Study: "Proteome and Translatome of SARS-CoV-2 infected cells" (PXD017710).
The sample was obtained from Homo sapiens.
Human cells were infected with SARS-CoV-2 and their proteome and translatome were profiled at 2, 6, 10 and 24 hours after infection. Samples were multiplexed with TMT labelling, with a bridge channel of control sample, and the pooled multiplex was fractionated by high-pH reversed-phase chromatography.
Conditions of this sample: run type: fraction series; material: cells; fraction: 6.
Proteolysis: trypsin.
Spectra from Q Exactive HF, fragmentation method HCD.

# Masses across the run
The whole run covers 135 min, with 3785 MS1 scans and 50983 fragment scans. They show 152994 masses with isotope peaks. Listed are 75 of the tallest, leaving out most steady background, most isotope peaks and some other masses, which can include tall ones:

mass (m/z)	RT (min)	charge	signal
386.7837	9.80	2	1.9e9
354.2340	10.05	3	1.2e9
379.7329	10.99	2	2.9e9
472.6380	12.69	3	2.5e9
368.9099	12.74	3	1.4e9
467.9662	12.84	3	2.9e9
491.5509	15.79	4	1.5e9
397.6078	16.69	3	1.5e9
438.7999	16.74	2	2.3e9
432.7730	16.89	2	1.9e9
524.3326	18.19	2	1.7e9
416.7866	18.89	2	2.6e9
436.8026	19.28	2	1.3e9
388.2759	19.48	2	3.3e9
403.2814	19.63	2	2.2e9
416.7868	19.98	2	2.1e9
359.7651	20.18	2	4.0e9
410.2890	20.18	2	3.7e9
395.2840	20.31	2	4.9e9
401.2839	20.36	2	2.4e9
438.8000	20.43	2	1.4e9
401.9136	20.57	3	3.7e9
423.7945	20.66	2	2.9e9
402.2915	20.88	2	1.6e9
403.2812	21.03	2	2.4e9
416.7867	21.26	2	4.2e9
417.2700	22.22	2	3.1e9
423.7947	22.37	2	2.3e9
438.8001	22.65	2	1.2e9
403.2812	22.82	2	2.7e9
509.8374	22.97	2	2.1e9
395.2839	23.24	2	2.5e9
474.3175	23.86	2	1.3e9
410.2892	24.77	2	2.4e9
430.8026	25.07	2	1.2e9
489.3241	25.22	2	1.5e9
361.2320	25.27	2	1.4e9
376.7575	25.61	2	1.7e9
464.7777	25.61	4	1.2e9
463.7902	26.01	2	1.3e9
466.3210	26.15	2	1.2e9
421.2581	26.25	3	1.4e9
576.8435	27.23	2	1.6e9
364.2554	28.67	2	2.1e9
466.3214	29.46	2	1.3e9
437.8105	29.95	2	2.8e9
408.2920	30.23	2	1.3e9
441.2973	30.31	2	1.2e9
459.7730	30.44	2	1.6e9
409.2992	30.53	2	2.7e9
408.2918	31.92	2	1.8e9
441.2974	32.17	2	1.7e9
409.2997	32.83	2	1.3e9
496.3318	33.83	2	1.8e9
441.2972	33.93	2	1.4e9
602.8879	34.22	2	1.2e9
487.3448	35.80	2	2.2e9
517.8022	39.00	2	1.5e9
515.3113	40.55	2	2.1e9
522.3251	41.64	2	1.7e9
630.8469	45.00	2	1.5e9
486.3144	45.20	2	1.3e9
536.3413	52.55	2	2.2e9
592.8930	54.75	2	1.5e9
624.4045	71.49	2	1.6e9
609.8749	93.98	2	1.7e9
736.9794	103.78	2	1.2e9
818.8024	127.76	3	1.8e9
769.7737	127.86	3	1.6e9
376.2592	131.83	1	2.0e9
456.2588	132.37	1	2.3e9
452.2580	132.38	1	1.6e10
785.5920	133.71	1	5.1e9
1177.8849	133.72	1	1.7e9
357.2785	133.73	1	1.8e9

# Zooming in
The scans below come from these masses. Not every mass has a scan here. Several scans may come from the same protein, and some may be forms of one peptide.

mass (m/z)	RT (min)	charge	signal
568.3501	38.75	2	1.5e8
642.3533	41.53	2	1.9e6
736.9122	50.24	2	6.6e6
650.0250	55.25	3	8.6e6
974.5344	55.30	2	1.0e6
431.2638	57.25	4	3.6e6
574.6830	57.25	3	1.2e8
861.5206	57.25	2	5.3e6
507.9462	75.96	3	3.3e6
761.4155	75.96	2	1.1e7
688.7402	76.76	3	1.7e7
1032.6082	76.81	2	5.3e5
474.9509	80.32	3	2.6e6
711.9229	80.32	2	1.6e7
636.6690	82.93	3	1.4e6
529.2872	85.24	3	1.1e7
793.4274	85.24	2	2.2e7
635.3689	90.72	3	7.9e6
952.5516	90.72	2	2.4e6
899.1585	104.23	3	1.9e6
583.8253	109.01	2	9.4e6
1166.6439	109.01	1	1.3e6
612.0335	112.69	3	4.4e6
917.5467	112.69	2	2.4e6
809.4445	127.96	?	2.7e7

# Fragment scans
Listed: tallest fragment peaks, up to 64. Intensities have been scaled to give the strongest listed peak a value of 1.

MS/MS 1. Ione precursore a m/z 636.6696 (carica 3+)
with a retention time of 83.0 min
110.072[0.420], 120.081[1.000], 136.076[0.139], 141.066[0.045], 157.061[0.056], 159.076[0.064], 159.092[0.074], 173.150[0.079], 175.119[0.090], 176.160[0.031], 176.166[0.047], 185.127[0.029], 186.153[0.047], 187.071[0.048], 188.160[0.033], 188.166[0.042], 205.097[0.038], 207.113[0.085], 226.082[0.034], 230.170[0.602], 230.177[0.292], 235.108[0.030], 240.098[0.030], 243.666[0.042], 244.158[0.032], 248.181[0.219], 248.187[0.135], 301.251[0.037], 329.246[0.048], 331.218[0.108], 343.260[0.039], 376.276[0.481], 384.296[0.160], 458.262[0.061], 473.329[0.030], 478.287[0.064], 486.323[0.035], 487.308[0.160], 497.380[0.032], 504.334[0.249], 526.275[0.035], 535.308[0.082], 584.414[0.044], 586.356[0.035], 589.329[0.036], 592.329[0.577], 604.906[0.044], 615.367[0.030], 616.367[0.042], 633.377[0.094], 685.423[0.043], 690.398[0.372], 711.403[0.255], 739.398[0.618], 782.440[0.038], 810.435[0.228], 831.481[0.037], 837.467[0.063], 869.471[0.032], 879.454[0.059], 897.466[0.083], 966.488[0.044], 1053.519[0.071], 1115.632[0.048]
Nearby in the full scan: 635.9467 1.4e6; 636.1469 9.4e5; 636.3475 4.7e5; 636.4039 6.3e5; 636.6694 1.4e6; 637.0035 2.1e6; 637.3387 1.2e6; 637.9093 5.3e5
Annotation: 376.28: y1+; 504.33: y2+; 633.38: y3+; 690.40: y4+; 837.47: y5+; 331.22: b1+; 478.29: b2+; 535.31: b3+; 592.33: b4+; 739.40: b5+; 810.44: b6+; 897.47: b7+; 486.32: y2-H2O+; 487.31: y2-NH3+; 244.16: y2-NH3++; 615.37: y3-H2O+; 879.45: b7-H2O+; 966.49: b8-H2O+; 1053.52: b9-H2O+; 711.40: a5+; 782.44: a6+; 869.47: a7+; 141.07: AS-H2O internal; 159.08: AS internal; 187.07: GE internal; 205.10: FG internal; 207.11: SF-CO internal; 235.11: SF internal; 120.08: immonium F; 230.17: intact tag
What it could be:
  [TMT6plex]-TFGGFASSSFGEQK[TMT6plex]: high
Protein: Nuclear pore complex protein Nup214 (NUP214, P35658)

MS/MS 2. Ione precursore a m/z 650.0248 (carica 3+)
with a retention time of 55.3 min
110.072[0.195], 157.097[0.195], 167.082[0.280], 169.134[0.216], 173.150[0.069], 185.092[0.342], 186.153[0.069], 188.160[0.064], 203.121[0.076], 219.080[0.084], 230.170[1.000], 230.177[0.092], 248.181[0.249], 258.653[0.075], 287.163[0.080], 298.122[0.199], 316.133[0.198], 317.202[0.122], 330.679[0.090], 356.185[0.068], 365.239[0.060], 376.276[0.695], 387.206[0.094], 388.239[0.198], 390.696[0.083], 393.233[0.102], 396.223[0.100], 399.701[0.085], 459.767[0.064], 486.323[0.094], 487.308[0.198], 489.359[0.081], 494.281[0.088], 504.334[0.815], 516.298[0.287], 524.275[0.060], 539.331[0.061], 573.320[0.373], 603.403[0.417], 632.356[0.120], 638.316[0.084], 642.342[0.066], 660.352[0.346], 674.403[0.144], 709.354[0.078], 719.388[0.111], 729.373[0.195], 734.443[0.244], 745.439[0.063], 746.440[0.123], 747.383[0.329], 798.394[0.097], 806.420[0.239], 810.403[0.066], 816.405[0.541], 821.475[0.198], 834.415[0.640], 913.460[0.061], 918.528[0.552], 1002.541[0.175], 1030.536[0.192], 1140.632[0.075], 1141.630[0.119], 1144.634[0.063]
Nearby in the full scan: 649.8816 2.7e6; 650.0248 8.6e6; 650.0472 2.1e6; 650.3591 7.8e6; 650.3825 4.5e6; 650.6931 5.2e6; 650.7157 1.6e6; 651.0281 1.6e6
Annotation: 376.28: y1+; 504.33: y2+; 603.40: y3+; 734.44: y4+; 821.48: y5+; 918.53: y6+; 459.77: y6++; 317.20: b1+; 388.24: b2+; 516.30: b3+; 573.32: b4+; 660.35: b5+; 747.38: b6+; 834.42: b7+; 1030.54: b9+; 486.32: y2-H2O+; 487.31: y2-NH3+; 642.34: b5-H2O+; 729.37: b6-H2O+; 816.41: b7-H2O+; 913.46: b8-H2O+; 632.36: a5+; 719.39: a6+; 806.42: a7+; 1002.54: a9+; 157.10: SP-CO internal; 167.08: SP-H2O internal; 185.09: SP internal; 219.08: SM internal; 298.12: PSM-H2O internal; 316.13: PSM internal; 230.17: intact tag
What it could be:
  [TMT6plex]-SAQGSSSPVPSMVQK[TMT6plex]: high
Protein: Nuclear pore complex protein Nup214 (NUP214, P35658)

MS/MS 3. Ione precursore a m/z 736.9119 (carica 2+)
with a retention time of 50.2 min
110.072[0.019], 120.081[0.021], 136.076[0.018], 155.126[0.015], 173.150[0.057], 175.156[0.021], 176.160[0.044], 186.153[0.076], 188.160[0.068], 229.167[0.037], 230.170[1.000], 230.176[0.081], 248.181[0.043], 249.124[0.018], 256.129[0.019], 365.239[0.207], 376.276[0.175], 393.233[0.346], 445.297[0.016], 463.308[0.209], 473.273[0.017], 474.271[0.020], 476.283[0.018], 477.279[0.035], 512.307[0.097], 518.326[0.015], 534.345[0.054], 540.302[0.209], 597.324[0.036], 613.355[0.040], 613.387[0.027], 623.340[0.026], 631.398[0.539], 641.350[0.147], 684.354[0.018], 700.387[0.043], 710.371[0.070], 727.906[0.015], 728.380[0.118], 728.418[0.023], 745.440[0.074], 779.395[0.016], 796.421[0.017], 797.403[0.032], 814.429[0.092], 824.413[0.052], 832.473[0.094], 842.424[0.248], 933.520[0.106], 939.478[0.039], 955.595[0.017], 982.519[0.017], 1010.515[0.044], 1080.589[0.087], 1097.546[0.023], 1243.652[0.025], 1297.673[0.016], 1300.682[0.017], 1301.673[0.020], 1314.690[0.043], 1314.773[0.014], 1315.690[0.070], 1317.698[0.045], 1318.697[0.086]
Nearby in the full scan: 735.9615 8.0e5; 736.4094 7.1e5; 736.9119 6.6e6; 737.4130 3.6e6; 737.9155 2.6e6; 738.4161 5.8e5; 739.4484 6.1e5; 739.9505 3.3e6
Annotation: 376.28: y1+; 463.31: y2+; 534.35: y3+; 631.40: y4+; 745.44: y5+; 832.47: y6+; 933.52: y7+; 1080.59: y8+; 393.23: b1+; 540.30: b2+; 641.35: b3+; 728.38: b4+; 842.42: b5+; 939.48: b6+; 1010.52: b7+; 1097.55: b8+; 445.30: y2-H2O+; 613.39: y4-H2O+; 728.42: y5-NH3+; 623.34: b3-H2O+; 710.37: b4-H2O+; 824.41: b5-H2O+; 365.24: a1+; 512.31: a2+; 613.36: a3+; 700.39: a4+; 814.43: a5+; 982.52: a7+; 727.91: p-H2O++; 249.12: FT internal; 256.13: PAS internal; 120.08: immonium F; 136.08: immonium Y; 230.17: intact tag
What it could be:
  [TMT6plex]-YFTSNPASK[TMT6plex]: high
Protein: Presenilin-associated rhomboid-like protein, mitochondrial (PARL, Q9H300)

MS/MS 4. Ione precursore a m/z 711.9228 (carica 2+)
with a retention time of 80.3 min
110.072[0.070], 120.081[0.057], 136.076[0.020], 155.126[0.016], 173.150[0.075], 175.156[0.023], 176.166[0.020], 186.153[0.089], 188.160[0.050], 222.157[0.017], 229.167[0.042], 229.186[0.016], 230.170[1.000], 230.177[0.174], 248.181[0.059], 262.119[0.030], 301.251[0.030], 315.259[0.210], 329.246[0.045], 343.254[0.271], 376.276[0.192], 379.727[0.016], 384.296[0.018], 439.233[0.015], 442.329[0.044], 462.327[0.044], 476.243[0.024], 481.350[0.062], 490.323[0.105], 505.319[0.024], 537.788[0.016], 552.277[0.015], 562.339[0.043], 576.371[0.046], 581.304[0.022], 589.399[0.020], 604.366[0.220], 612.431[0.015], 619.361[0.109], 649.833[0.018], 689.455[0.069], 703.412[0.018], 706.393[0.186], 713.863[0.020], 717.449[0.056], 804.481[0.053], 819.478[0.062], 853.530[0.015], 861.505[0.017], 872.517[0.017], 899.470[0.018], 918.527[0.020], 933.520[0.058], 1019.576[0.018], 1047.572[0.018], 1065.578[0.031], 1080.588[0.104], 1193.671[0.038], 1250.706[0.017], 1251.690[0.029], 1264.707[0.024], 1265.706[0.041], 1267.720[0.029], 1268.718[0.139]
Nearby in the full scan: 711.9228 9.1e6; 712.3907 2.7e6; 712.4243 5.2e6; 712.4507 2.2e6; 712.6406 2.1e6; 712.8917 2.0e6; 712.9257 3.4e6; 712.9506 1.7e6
Annotation: 376.28: y1+; 505.32: y2+; 562.34: y3+; 619.36: y4+; 706.39: y5+; 819.48: y6+; 933.52: y7+; 1080.59: y8+; 343.25: b1+; 490.32: b2+; 604.37: b3+; 717.45: b4+; 804.48: b5+; 861.51: b6+; 918.53: b7+; 1047.57: b8+; 315.26: a1+; 462.33: a2+; 576.37: a3+; 689.46: a4+; 1019.58: a8+; 703.41: p-NH3++; 262.12: FN internal; 120.08: immonium F; 230.17: intact tag
What it could be:
  [TMT6plex]-IFNLSGGEK[TMT6plex]: high
Protein: Structural maintenance of chromosomes protein 4 (SMC4, Q9NTJ3)

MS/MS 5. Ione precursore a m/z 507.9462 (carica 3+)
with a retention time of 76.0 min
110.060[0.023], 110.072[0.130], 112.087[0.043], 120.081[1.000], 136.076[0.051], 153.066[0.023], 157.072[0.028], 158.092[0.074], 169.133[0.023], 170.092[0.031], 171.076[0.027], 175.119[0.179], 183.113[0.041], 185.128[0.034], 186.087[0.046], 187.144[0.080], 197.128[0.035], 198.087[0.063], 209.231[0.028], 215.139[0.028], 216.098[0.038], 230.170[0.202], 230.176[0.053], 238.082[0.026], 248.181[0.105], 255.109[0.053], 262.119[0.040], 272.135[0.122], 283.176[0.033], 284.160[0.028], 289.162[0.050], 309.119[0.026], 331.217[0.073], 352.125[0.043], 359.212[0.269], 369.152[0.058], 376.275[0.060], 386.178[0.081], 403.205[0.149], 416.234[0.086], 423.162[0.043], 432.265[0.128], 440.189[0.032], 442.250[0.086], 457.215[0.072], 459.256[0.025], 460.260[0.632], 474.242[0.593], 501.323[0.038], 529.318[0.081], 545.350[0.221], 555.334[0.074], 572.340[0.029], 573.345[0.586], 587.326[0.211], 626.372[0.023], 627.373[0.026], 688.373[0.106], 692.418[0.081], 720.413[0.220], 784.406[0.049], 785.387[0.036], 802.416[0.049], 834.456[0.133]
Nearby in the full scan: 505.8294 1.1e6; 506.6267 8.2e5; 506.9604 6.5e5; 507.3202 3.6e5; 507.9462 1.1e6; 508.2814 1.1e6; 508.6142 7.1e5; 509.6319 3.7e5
Annotation: 175.12: y1+; 289.16: y2+; 403.21: y3+; 474.24: y4+; 587.33: y5+; 688.37: y6+; 802.42: y7+; 359.21: b1+; 460.26: b2+; 573.35: b3+; 720.41: b4+; 834.46: b5+; 158.09: y1-NH3+; 272.14: y2-NH3+; 386.18: y3-NH3+; 457.22: y4-NH3+; 784.41: y7-H2O+; 785.39: y7-NH3+; 442.25: b2-H2O+; 555.33: b3-H2O+; 331.22: a1+; 432.27: a2+; 545.35: a3+; 692.42: a4+; 185.13: LA internal; 186.09: AN internal; 187.14: TL-CO internal; 197.13: TL-H2O internal; 198.09: NT-H2O internal; 215.14: TL internal; 216.10: NT internal; 262.12: FN internal; 112.09: immonium R-NH3; 120.08: immonium F; 230.17: intact tag
What it could be:
  [TMT6plex]-ETLFNTLANNR: high
Protein: Nuclear pore complex protein Nup214 (NUP214, P35658)

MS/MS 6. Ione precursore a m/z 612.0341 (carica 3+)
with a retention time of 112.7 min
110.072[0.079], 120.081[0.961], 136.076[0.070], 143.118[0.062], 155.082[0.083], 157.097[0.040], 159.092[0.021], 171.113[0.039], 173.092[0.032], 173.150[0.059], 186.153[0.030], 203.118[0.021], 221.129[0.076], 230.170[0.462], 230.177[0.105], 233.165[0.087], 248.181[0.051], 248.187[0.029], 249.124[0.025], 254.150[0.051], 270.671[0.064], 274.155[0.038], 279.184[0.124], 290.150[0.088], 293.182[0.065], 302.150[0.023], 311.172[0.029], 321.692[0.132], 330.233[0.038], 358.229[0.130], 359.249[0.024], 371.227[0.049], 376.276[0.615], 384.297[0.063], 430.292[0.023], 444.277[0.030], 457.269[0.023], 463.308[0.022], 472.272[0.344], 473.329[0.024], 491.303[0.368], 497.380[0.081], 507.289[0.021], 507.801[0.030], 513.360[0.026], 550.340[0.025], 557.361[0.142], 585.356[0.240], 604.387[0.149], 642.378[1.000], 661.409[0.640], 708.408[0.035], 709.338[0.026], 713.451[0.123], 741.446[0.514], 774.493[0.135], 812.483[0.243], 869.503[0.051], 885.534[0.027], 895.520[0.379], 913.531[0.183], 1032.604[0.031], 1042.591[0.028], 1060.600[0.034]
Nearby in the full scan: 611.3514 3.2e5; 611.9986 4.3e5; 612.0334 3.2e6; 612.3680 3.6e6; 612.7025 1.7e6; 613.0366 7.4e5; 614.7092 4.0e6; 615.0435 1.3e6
Annotation: 376.28: y1+; 491.30: y2+; 604.39: y3+; 661.41: y4+; 774.49: y5+; 358.23: b1+; 472.27: b2+; 585.36: b3+; 642.38: b4+; 741.45: b5+; 812.48: b6+; 913.53: b7+; 1060.60: b8+; 359.25: y1-NH3+; 895.52: b7-H2O+; 1042.59: b8-H2O+; 330.23: a1+; 444.28: a2+; 557.36: a3+; 713.45: a5+; 885.53: a7+; 1032.60: a8+; 143.12: IG-CO internal; 155.08: AT-H2O internal; 157.10: GV internal; 171.11: IG internal; 173.09: AT internal; 221.13: TF-CO internal; 249.12: TF internal; 120.08: immonium F; 230.17: intact tag
What it could be:
  [TMT6plex]-QNIGVATFIGLDK[TMT6plex]: high
Protein: Structural maintenance of chromosomes protein 4 (SMC4, Q9NTJ3)

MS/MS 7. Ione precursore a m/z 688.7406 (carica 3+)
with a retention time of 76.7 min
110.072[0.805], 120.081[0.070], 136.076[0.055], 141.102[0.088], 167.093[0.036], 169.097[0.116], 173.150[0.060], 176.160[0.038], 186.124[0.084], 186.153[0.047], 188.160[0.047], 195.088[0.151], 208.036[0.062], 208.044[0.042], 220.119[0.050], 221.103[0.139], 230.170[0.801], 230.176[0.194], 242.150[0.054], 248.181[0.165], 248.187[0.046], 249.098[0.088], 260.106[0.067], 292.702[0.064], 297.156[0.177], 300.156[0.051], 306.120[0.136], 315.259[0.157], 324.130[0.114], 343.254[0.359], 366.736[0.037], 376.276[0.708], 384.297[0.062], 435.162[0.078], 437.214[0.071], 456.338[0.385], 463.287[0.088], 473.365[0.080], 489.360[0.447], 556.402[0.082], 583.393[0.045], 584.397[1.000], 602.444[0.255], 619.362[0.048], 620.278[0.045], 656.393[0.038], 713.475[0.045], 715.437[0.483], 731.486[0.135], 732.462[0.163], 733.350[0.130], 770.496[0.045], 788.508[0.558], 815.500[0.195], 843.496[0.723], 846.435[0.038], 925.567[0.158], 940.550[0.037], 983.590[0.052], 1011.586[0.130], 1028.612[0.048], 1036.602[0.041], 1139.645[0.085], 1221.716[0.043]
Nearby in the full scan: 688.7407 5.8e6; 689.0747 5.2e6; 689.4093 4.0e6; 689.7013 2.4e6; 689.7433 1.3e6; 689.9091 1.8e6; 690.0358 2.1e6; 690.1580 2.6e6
Annotation: 376.28: y1+; 489.36: y2+; 602.44: y3+; 731.49: y4+; 788.51: y5+; 925.57: y6+; 463.29: y6++; 1221.72: y9+; 343.25: b1+; 456.34: b2+; 584.40: b3+; 715.44: b4+; 843.50: b5+; 940.55: b6+; 1011.59: b7+; 1139.65: b8+; 713.48: y4-H2O+; 770.50: y5-H2O+; 1036.60: y7-NH3+; 315.26: a1+; 556.40: a3+; 815.50: a5+; 983.59: a7+; 141.10: PA-CO internal; 167.09: HG-CO internal; 169.10: PA internal; 195.09: HG internal; 242.15: LQ internal; 260.11: QM internal; 297.16: QPA internal; 300.16: GEI internal; 306.12: HGE-H2O internal; 324.13: HGE internal; 437.21: HGEI internal; 620.28: PAQHGE internal; 110.07: immonium H; 230.17: intact tag
What it could be:
  [TMT6plex]-LLQMQPAQHGEIIK[TMT6plex]: high
Protein: AP-3 complex subunit beta-1 (AP3B1, O00203) (or a close relative)

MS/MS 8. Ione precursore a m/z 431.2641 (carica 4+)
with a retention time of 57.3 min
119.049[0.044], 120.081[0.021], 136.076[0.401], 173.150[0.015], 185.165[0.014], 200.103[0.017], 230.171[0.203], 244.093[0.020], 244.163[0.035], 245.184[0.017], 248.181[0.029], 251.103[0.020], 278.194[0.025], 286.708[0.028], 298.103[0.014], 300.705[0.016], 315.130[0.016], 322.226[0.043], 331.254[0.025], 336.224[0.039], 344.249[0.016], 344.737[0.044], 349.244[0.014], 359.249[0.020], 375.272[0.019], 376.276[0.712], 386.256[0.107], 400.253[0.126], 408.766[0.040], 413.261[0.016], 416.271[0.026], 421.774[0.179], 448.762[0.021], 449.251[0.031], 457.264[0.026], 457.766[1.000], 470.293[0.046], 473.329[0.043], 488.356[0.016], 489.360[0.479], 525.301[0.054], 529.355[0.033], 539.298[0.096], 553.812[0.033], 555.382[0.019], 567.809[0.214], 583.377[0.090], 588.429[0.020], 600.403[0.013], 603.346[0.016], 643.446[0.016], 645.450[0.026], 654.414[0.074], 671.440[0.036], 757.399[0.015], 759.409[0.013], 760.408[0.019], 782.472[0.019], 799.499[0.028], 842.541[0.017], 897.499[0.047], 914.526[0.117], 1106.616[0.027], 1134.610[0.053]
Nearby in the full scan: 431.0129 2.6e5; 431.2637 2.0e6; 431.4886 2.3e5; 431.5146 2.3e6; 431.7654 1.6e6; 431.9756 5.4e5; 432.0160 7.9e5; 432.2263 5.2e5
Annotation: 376.28: y1+; 489.36: y2+; 245.18: y2++; 588.43: y3+; 645.45: y4+; 244.16: b2++; 600.40: b3+; 300.71: b3++; 671.44: b4+; 336.22: b4++; 799.50: b5+; 400.25: b5++; 914.53: b6+; 457.77: b6++; 539.30: b7++; 1134.61: b8+; 567.81: b8++; 359.25: y1-NH3+; 470.29: b2-NH3+; 583.38: b3-NH3+; 654.41: b4-NH3+; 782.47: b5-NH3+; 897.50: b6-NH3+; 448.76: b6-H2O++; 449.25: b6-NH3++; 643.45: a4+; 1106.62: a8+; 200.10: AQ internal; 244.09: QD internal; 315.13: AQD internal; 136.08: immonium Y; 230.17: intact tag
What it could be:
  [TMT6plex]-RTIAQDYGVLK[TMT6plex]: high
Protein: Peroxiredoxin-1 (PRDX1, Q06830)

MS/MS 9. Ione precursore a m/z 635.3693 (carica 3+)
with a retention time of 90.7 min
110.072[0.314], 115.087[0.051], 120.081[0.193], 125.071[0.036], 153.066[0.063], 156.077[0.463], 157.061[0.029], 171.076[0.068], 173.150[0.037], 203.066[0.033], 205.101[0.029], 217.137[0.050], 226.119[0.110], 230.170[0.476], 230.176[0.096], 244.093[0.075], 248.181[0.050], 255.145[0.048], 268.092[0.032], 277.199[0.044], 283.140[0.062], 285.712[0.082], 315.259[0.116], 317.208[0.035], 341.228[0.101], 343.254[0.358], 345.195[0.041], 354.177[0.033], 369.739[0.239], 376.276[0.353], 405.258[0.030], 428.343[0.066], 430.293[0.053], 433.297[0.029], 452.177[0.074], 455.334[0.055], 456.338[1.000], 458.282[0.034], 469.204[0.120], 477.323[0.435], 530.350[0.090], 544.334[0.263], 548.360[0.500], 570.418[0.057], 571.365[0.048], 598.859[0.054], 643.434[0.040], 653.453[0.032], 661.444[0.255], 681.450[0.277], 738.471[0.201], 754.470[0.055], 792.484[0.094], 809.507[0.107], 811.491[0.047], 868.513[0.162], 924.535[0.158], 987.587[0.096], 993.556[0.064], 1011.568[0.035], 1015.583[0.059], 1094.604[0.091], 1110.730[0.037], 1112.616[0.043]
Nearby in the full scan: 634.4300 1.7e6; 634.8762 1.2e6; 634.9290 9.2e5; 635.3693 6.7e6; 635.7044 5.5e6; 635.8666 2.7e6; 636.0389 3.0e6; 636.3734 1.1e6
Annotation: 376.28: y1+; 477.32: y2+; 548.36: y3+; 661.44: y4+; 792.48: y5+; 343.25: b1+; 456.34: b2+; 681.45: b4+; 738.47: b5+; 809.51: b6+; 924.54: b7+; 1011.57: b8+; 1112.62: b9+; 530.35: y3-H2O+; 643.43: y4-H2O+; 993.56: b8-H2O+; 1094.60: b9-H2O+; 315.26: a1+; 428.34: a2+; 653.45: a4+; 203.07: DS internal; 226.12: PQ internal; 244.09: GAD internal; 283.14: PQG internal; 354.18: PQGA internal; 469.20: PQGAD internal; 230.17: intact tag
What it could be:
  [TMT6plex]-IIPQGADSTMLATK[TMT6plex]: high
Protein: Nuclear pore complex protein Nup214 (NUP214, P35658)

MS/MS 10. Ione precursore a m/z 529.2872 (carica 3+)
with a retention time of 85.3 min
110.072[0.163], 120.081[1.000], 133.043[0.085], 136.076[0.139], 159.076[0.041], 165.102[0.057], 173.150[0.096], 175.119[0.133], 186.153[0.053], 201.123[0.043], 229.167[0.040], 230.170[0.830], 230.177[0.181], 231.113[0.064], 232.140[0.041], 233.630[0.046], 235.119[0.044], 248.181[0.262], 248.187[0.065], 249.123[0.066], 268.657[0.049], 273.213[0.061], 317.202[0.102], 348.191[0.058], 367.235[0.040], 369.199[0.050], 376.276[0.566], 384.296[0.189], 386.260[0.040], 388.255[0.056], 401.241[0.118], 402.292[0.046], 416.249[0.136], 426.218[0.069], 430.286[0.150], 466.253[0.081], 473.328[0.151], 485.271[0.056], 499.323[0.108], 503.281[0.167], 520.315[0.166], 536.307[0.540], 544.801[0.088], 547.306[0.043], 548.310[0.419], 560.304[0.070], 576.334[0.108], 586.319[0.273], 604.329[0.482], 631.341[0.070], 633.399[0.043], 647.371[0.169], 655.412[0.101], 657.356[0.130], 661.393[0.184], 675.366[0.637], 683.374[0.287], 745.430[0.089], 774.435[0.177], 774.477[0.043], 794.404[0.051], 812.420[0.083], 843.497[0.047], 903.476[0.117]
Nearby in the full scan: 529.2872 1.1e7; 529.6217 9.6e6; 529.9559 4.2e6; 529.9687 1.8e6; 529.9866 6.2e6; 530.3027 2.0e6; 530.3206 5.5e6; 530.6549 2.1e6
Annotation: 376.28: y1+; 536.31: y2+; 268.66: y2++; 683.37: y3+; 812.42: y4+; 416.25: b1+; 503.28: b2+; 604.33: b3+; 675.37: b4+; 774.44: b5+; 903.48: b6+; 794.40: y4-H2O+; 485.27: b2-H2O+; 586.32: b3-H2O+; 657.36: b4-H2O+; 388.26: a1+; 576.33: a3+; 647.37: a4+; 120.08: immonium F; 133.04: immonium C(cam); 230.17: intact tag
What it could be:
  [TMT6plex]-WSTAVEFC[Carbamidomethyl]K[TMT6plex]: high
Protein: Complement decay-accelerating factor (CD55, P08174)

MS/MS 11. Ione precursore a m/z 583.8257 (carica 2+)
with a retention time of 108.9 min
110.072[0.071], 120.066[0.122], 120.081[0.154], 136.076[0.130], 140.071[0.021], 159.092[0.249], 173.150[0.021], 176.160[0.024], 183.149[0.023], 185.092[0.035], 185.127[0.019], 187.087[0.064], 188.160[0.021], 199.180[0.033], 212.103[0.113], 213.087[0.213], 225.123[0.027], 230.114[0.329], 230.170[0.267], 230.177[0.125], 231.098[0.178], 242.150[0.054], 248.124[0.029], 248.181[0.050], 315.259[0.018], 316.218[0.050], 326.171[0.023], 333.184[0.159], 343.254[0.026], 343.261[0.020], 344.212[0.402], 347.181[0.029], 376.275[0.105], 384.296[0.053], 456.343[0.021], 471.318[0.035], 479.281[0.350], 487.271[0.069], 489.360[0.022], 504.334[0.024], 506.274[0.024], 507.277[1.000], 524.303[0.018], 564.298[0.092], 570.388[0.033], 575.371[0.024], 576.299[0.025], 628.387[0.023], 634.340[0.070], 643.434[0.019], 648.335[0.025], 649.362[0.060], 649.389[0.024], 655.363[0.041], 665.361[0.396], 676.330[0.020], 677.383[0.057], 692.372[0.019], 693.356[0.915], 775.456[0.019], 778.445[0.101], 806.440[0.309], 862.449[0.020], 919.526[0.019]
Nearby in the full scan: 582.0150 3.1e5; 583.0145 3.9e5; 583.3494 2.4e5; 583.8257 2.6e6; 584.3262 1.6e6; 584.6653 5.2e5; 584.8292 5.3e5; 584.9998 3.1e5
Annotation: 120.07: y1+; 248.12: y2+; 344.21: b1+; 507.28: b2+; 693.36: b3+; 806.44: b4+; 919.53: b5+; 230.11: y2-H2O+; 231.10: y2-NH3+; 676.33: b3-NH3+; 316.22: a1+; 479.28: a2+; 665.36: a3+; 778.45: a4+; 242.15: LQ internal; 136.08: immonium Y; 159.09: immonium W; 230.17: intact tag
What it could be:
  [TMT6plex]-NYWLLQT: high
Protein: Sugar transporter SWEET1 (SLC50A1, Q9BRV3)

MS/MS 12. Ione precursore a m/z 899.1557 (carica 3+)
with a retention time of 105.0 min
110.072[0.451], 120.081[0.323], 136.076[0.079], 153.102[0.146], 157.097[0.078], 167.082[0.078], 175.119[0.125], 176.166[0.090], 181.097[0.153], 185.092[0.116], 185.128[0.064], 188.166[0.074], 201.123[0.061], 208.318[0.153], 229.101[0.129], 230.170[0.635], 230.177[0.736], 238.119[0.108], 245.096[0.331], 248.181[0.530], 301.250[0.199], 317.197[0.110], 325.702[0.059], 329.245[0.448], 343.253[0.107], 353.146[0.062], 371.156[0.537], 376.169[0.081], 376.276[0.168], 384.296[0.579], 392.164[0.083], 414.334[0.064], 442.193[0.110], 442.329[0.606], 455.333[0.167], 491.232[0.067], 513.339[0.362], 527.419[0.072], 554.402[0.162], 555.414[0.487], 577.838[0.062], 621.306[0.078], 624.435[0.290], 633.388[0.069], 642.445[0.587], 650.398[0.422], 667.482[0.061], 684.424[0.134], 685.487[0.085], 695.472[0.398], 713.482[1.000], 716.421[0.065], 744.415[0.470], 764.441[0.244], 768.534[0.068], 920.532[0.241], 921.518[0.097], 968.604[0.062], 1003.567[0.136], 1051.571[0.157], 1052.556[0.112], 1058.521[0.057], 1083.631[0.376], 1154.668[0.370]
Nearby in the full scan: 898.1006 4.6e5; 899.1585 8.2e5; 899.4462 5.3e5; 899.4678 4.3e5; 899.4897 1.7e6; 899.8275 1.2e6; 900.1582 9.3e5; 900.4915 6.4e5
Annotation: no assignments
What it could be: no peptide assigned

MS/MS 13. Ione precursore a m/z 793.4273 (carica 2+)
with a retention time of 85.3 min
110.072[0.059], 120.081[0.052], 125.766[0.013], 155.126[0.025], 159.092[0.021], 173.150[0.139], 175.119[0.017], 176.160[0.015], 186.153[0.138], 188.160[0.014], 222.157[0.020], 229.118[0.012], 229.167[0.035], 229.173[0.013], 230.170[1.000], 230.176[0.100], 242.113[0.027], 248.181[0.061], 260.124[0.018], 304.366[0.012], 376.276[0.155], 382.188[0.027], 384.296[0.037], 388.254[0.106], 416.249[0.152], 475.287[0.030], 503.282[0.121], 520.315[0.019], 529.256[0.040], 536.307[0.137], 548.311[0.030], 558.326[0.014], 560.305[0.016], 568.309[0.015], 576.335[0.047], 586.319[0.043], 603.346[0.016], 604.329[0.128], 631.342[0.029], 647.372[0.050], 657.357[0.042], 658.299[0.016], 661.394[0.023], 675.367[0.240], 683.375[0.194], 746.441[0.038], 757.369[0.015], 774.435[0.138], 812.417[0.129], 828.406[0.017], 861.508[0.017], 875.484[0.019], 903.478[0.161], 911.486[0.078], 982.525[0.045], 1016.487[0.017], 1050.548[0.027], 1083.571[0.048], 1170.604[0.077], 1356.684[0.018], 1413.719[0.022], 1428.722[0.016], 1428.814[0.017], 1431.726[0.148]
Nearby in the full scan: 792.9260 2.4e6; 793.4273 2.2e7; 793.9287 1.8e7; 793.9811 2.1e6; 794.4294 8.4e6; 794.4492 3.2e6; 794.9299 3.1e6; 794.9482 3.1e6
The same neutral mass as scan 10, in a different charge state and at about the same time. Shared peaks include scan 10's b3+, b4+, b5+, b6+, y1+, y2+, y3+ and y4+.
Annotation: 376.28: y1+; 536.31: y2+; 683.38: y3+; 812.42: y4+; 911.49: y5+; 982.53: y6+; 1083.57: y7+; 1170.60: y8+; 416.25: b1+; 503.28: b2+; 604.33: b3+; 675.37: b4+; 774.44: b5+; 903.48: b6+; 1050.55: b7+; 586.32: b3-H2O+; 657.36: b4-H2O+; 388.25: a1+; 475.29: a2+; 576.34: a3+; 647.37: a4+; 746.44: a5+; 875.48: a6+; 229.12: VE internal; 242.11: STA-H2O internal; 260.12: STA internal; 120.08: immonium F; 159.09: immonium W; 230.17: intact tag
What it could be:
  [TMT6plex]-WSTAVEFC[Carbamidomethyl]K[TMT6plex]: high
Protein: Complement decay-accelerating factor (CD55, P08174)

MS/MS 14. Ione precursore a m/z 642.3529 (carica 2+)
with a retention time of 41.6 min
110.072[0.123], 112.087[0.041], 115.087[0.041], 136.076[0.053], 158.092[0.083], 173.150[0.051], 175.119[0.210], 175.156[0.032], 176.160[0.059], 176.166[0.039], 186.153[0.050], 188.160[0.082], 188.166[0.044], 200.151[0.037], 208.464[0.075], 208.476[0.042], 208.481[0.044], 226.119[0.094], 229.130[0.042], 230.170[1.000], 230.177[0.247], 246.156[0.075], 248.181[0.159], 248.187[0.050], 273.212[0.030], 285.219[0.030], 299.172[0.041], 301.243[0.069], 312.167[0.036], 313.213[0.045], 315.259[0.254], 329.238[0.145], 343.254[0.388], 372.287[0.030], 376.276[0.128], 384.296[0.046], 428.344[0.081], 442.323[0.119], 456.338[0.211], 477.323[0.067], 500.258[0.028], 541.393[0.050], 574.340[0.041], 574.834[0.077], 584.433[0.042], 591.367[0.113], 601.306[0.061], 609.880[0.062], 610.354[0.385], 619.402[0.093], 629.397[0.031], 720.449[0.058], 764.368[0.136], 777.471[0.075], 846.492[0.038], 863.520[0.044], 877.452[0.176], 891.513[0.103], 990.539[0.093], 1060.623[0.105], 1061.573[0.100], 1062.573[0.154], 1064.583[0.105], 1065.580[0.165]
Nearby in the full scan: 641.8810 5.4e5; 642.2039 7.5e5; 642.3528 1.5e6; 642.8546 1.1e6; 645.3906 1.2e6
Annotation: 175.12: y1+; 246.16: y2+; 343.25: b1+; 456.34: b2+; 619.40: b3+; 720.45: b4+; 777.47: b5+; 891.51: b6+; 158.09: y1-NH3+; 229.13: y2-NH3+; 500.26: y5-CH4SO+; 601.31: y6-CH4SO+; 764.37: y7-CH4SO+; 877.45: y8-CH4SO+; 315.26: a1+; 428.34: a2+; 863.52: a6+; 610.35: p-CH4SO++; 112.09: immonium R-NH3; 136.08: immonium Y; 230.17: intact tag
What it could be:
  [TMT6plex]-LIYTGNM[Oxidation]AR: high
Protein: Transmembrane protein 70, mitochondrial (TMEM70, Q9BUB7)

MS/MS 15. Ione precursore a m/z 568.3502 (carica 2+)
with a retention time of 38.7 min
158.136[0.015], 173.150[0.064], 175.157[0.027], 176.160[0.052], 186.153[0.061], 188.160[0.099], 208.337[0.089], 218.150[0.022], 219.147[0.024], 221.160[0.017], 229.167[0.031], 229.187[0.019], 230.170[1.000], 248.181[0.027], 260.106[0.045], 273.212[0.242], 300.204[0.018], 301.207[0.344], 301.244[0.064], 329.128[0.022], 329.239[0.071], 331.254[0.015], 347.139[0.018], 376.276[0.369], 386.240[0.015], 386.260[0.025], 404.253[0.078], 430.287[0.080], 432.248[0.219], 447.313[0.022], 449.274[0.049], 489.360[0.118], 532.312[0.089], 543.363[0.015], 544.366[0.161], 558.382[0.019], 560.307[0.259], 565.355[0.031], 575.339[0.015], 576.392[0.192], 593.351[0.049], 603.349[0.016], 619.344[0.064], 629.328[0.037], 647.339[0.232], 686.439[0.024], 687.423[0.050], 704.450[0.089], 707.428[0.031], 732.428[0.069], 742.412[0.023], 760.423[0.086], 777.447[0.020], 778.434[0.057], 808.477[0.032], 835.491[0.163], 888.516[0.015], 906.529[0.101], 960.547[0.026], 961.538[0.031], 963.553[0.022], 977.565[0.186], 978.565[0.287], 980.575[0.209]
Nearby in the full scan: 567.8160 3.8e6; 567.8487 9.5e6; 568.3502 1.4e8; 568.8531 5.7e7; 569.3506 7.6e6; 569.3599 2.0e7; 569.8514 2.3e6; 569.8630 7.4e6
Annotation: no assignments
What it could be: not identified

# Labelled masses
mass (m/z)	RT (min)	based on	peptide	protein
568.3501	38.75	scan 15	not assigned	-
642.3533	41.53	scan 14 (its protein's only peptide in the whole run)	[TMT6plex]-LIYTGNM[Oxidation]AR	TMEM70 (rests on one peptide)
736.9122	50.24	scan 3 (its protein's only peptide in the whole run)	[TMT6plex]-YFTSNPASK[TMT6plex]	PARL (rests on one peptide)
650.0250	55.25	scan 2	[TMT6plex]-SAQGSSSPVPSMVQK[TMT6plex]	NUP214
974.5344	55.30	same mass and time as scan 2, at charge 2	[TMT6plex]-SAQGSSSPVPSMVQK[TMT6plex]	NUP214
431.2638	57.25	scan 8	[TMT6plex]-RTIAQDYGVLK[TMT6plex]	PRDX1
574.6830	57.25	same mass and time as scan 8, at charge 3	[TMT6plex]-RTIAQDYGVLK[TMT6plex]	PRDX1
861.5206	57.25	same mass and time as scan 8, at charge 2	[TMT6plex]-RTIAQDYGVLK[TMT6plex]	PRDX1
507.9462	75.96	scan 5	[TMT6plex]-ETLFNTLANNR	NUP214
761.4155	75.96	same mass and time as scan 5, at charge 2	[TMT6plex]-ETLFNTLANNR	NUP214
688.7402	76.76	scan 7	[TMT6plex]-LLQMQPAQHGEIIK[TMT6plex]	AP3B1 (or a close relative)
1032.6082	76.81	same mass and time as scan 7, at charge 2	[TMT6plex]-LLQMQPAQHGEIIK[TMT6plex]	AP3B1 (or a close relative)
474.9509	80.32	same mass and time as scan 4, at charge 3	[TMT6plex]-IFNLSGGEK[TMT6plex]	SMC4
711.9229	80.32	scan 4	[TMT6plex]-IFNLSGGEK[TMT6plex]	SMC4
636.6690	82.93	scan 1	[TMT6plex]-TFGGFASSSFGEQK[TMT6plex]	NUP214
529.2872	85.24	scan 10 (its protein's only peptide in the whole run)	[TMT6plex]-WSTAVEFC[Carbamidomethyl]K[TMT6plex]	CD55 (rests on one peptide)
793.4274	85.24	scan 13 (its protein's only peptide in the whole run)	[TMT6plex]-WSTAVEFC[Carbamidomethyl]K[TMT6plex]	CD55 (rests on one peptide)
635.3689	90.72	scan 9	[TMT6plex]-IIPQGADSTMLATK[TMT6plex]	NUP214
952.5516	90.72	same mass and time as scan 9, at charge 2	[TMT6plex]-IIPQGADSTMLATK[TMT6plex]	NUP214
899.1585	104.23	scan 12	not assigned	-
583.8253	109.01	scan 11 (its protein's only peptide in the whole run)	[TMT6plex]-NYWLLQT	SLC50A1 (rests on one peptide)
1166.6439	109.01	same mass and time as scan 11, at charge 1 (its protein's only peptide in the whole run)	[TMT6plex]-NYWLLQT	SLC50A1 (rests on one peptide)
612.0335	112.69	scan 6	[TMT6plex]-QNIGVATFIGLDK[TMT6plex]	SMC4
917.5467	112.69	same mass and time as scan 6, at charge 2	[TMT6plex]-QNIGVATFIGLDK[TMT6plex]	SMC4
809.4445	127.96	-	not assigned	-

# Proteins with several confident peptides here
- Scans 1, 2, 5 and 9: 4 peptides of Nuclear pore complex protein Nup214 (NUP214, P35658). These scans cover residues 651-665, 855-865, 1060-1073 and 1929-1942 of its 2090 residues.
- Scans 4 and 6: 2 peptides of Structural maintenance of chromosomes protein 4 (SMC4, Q9NTJ3). These scans cover residues 661-673 and 1188-1196 of its 1288 residues.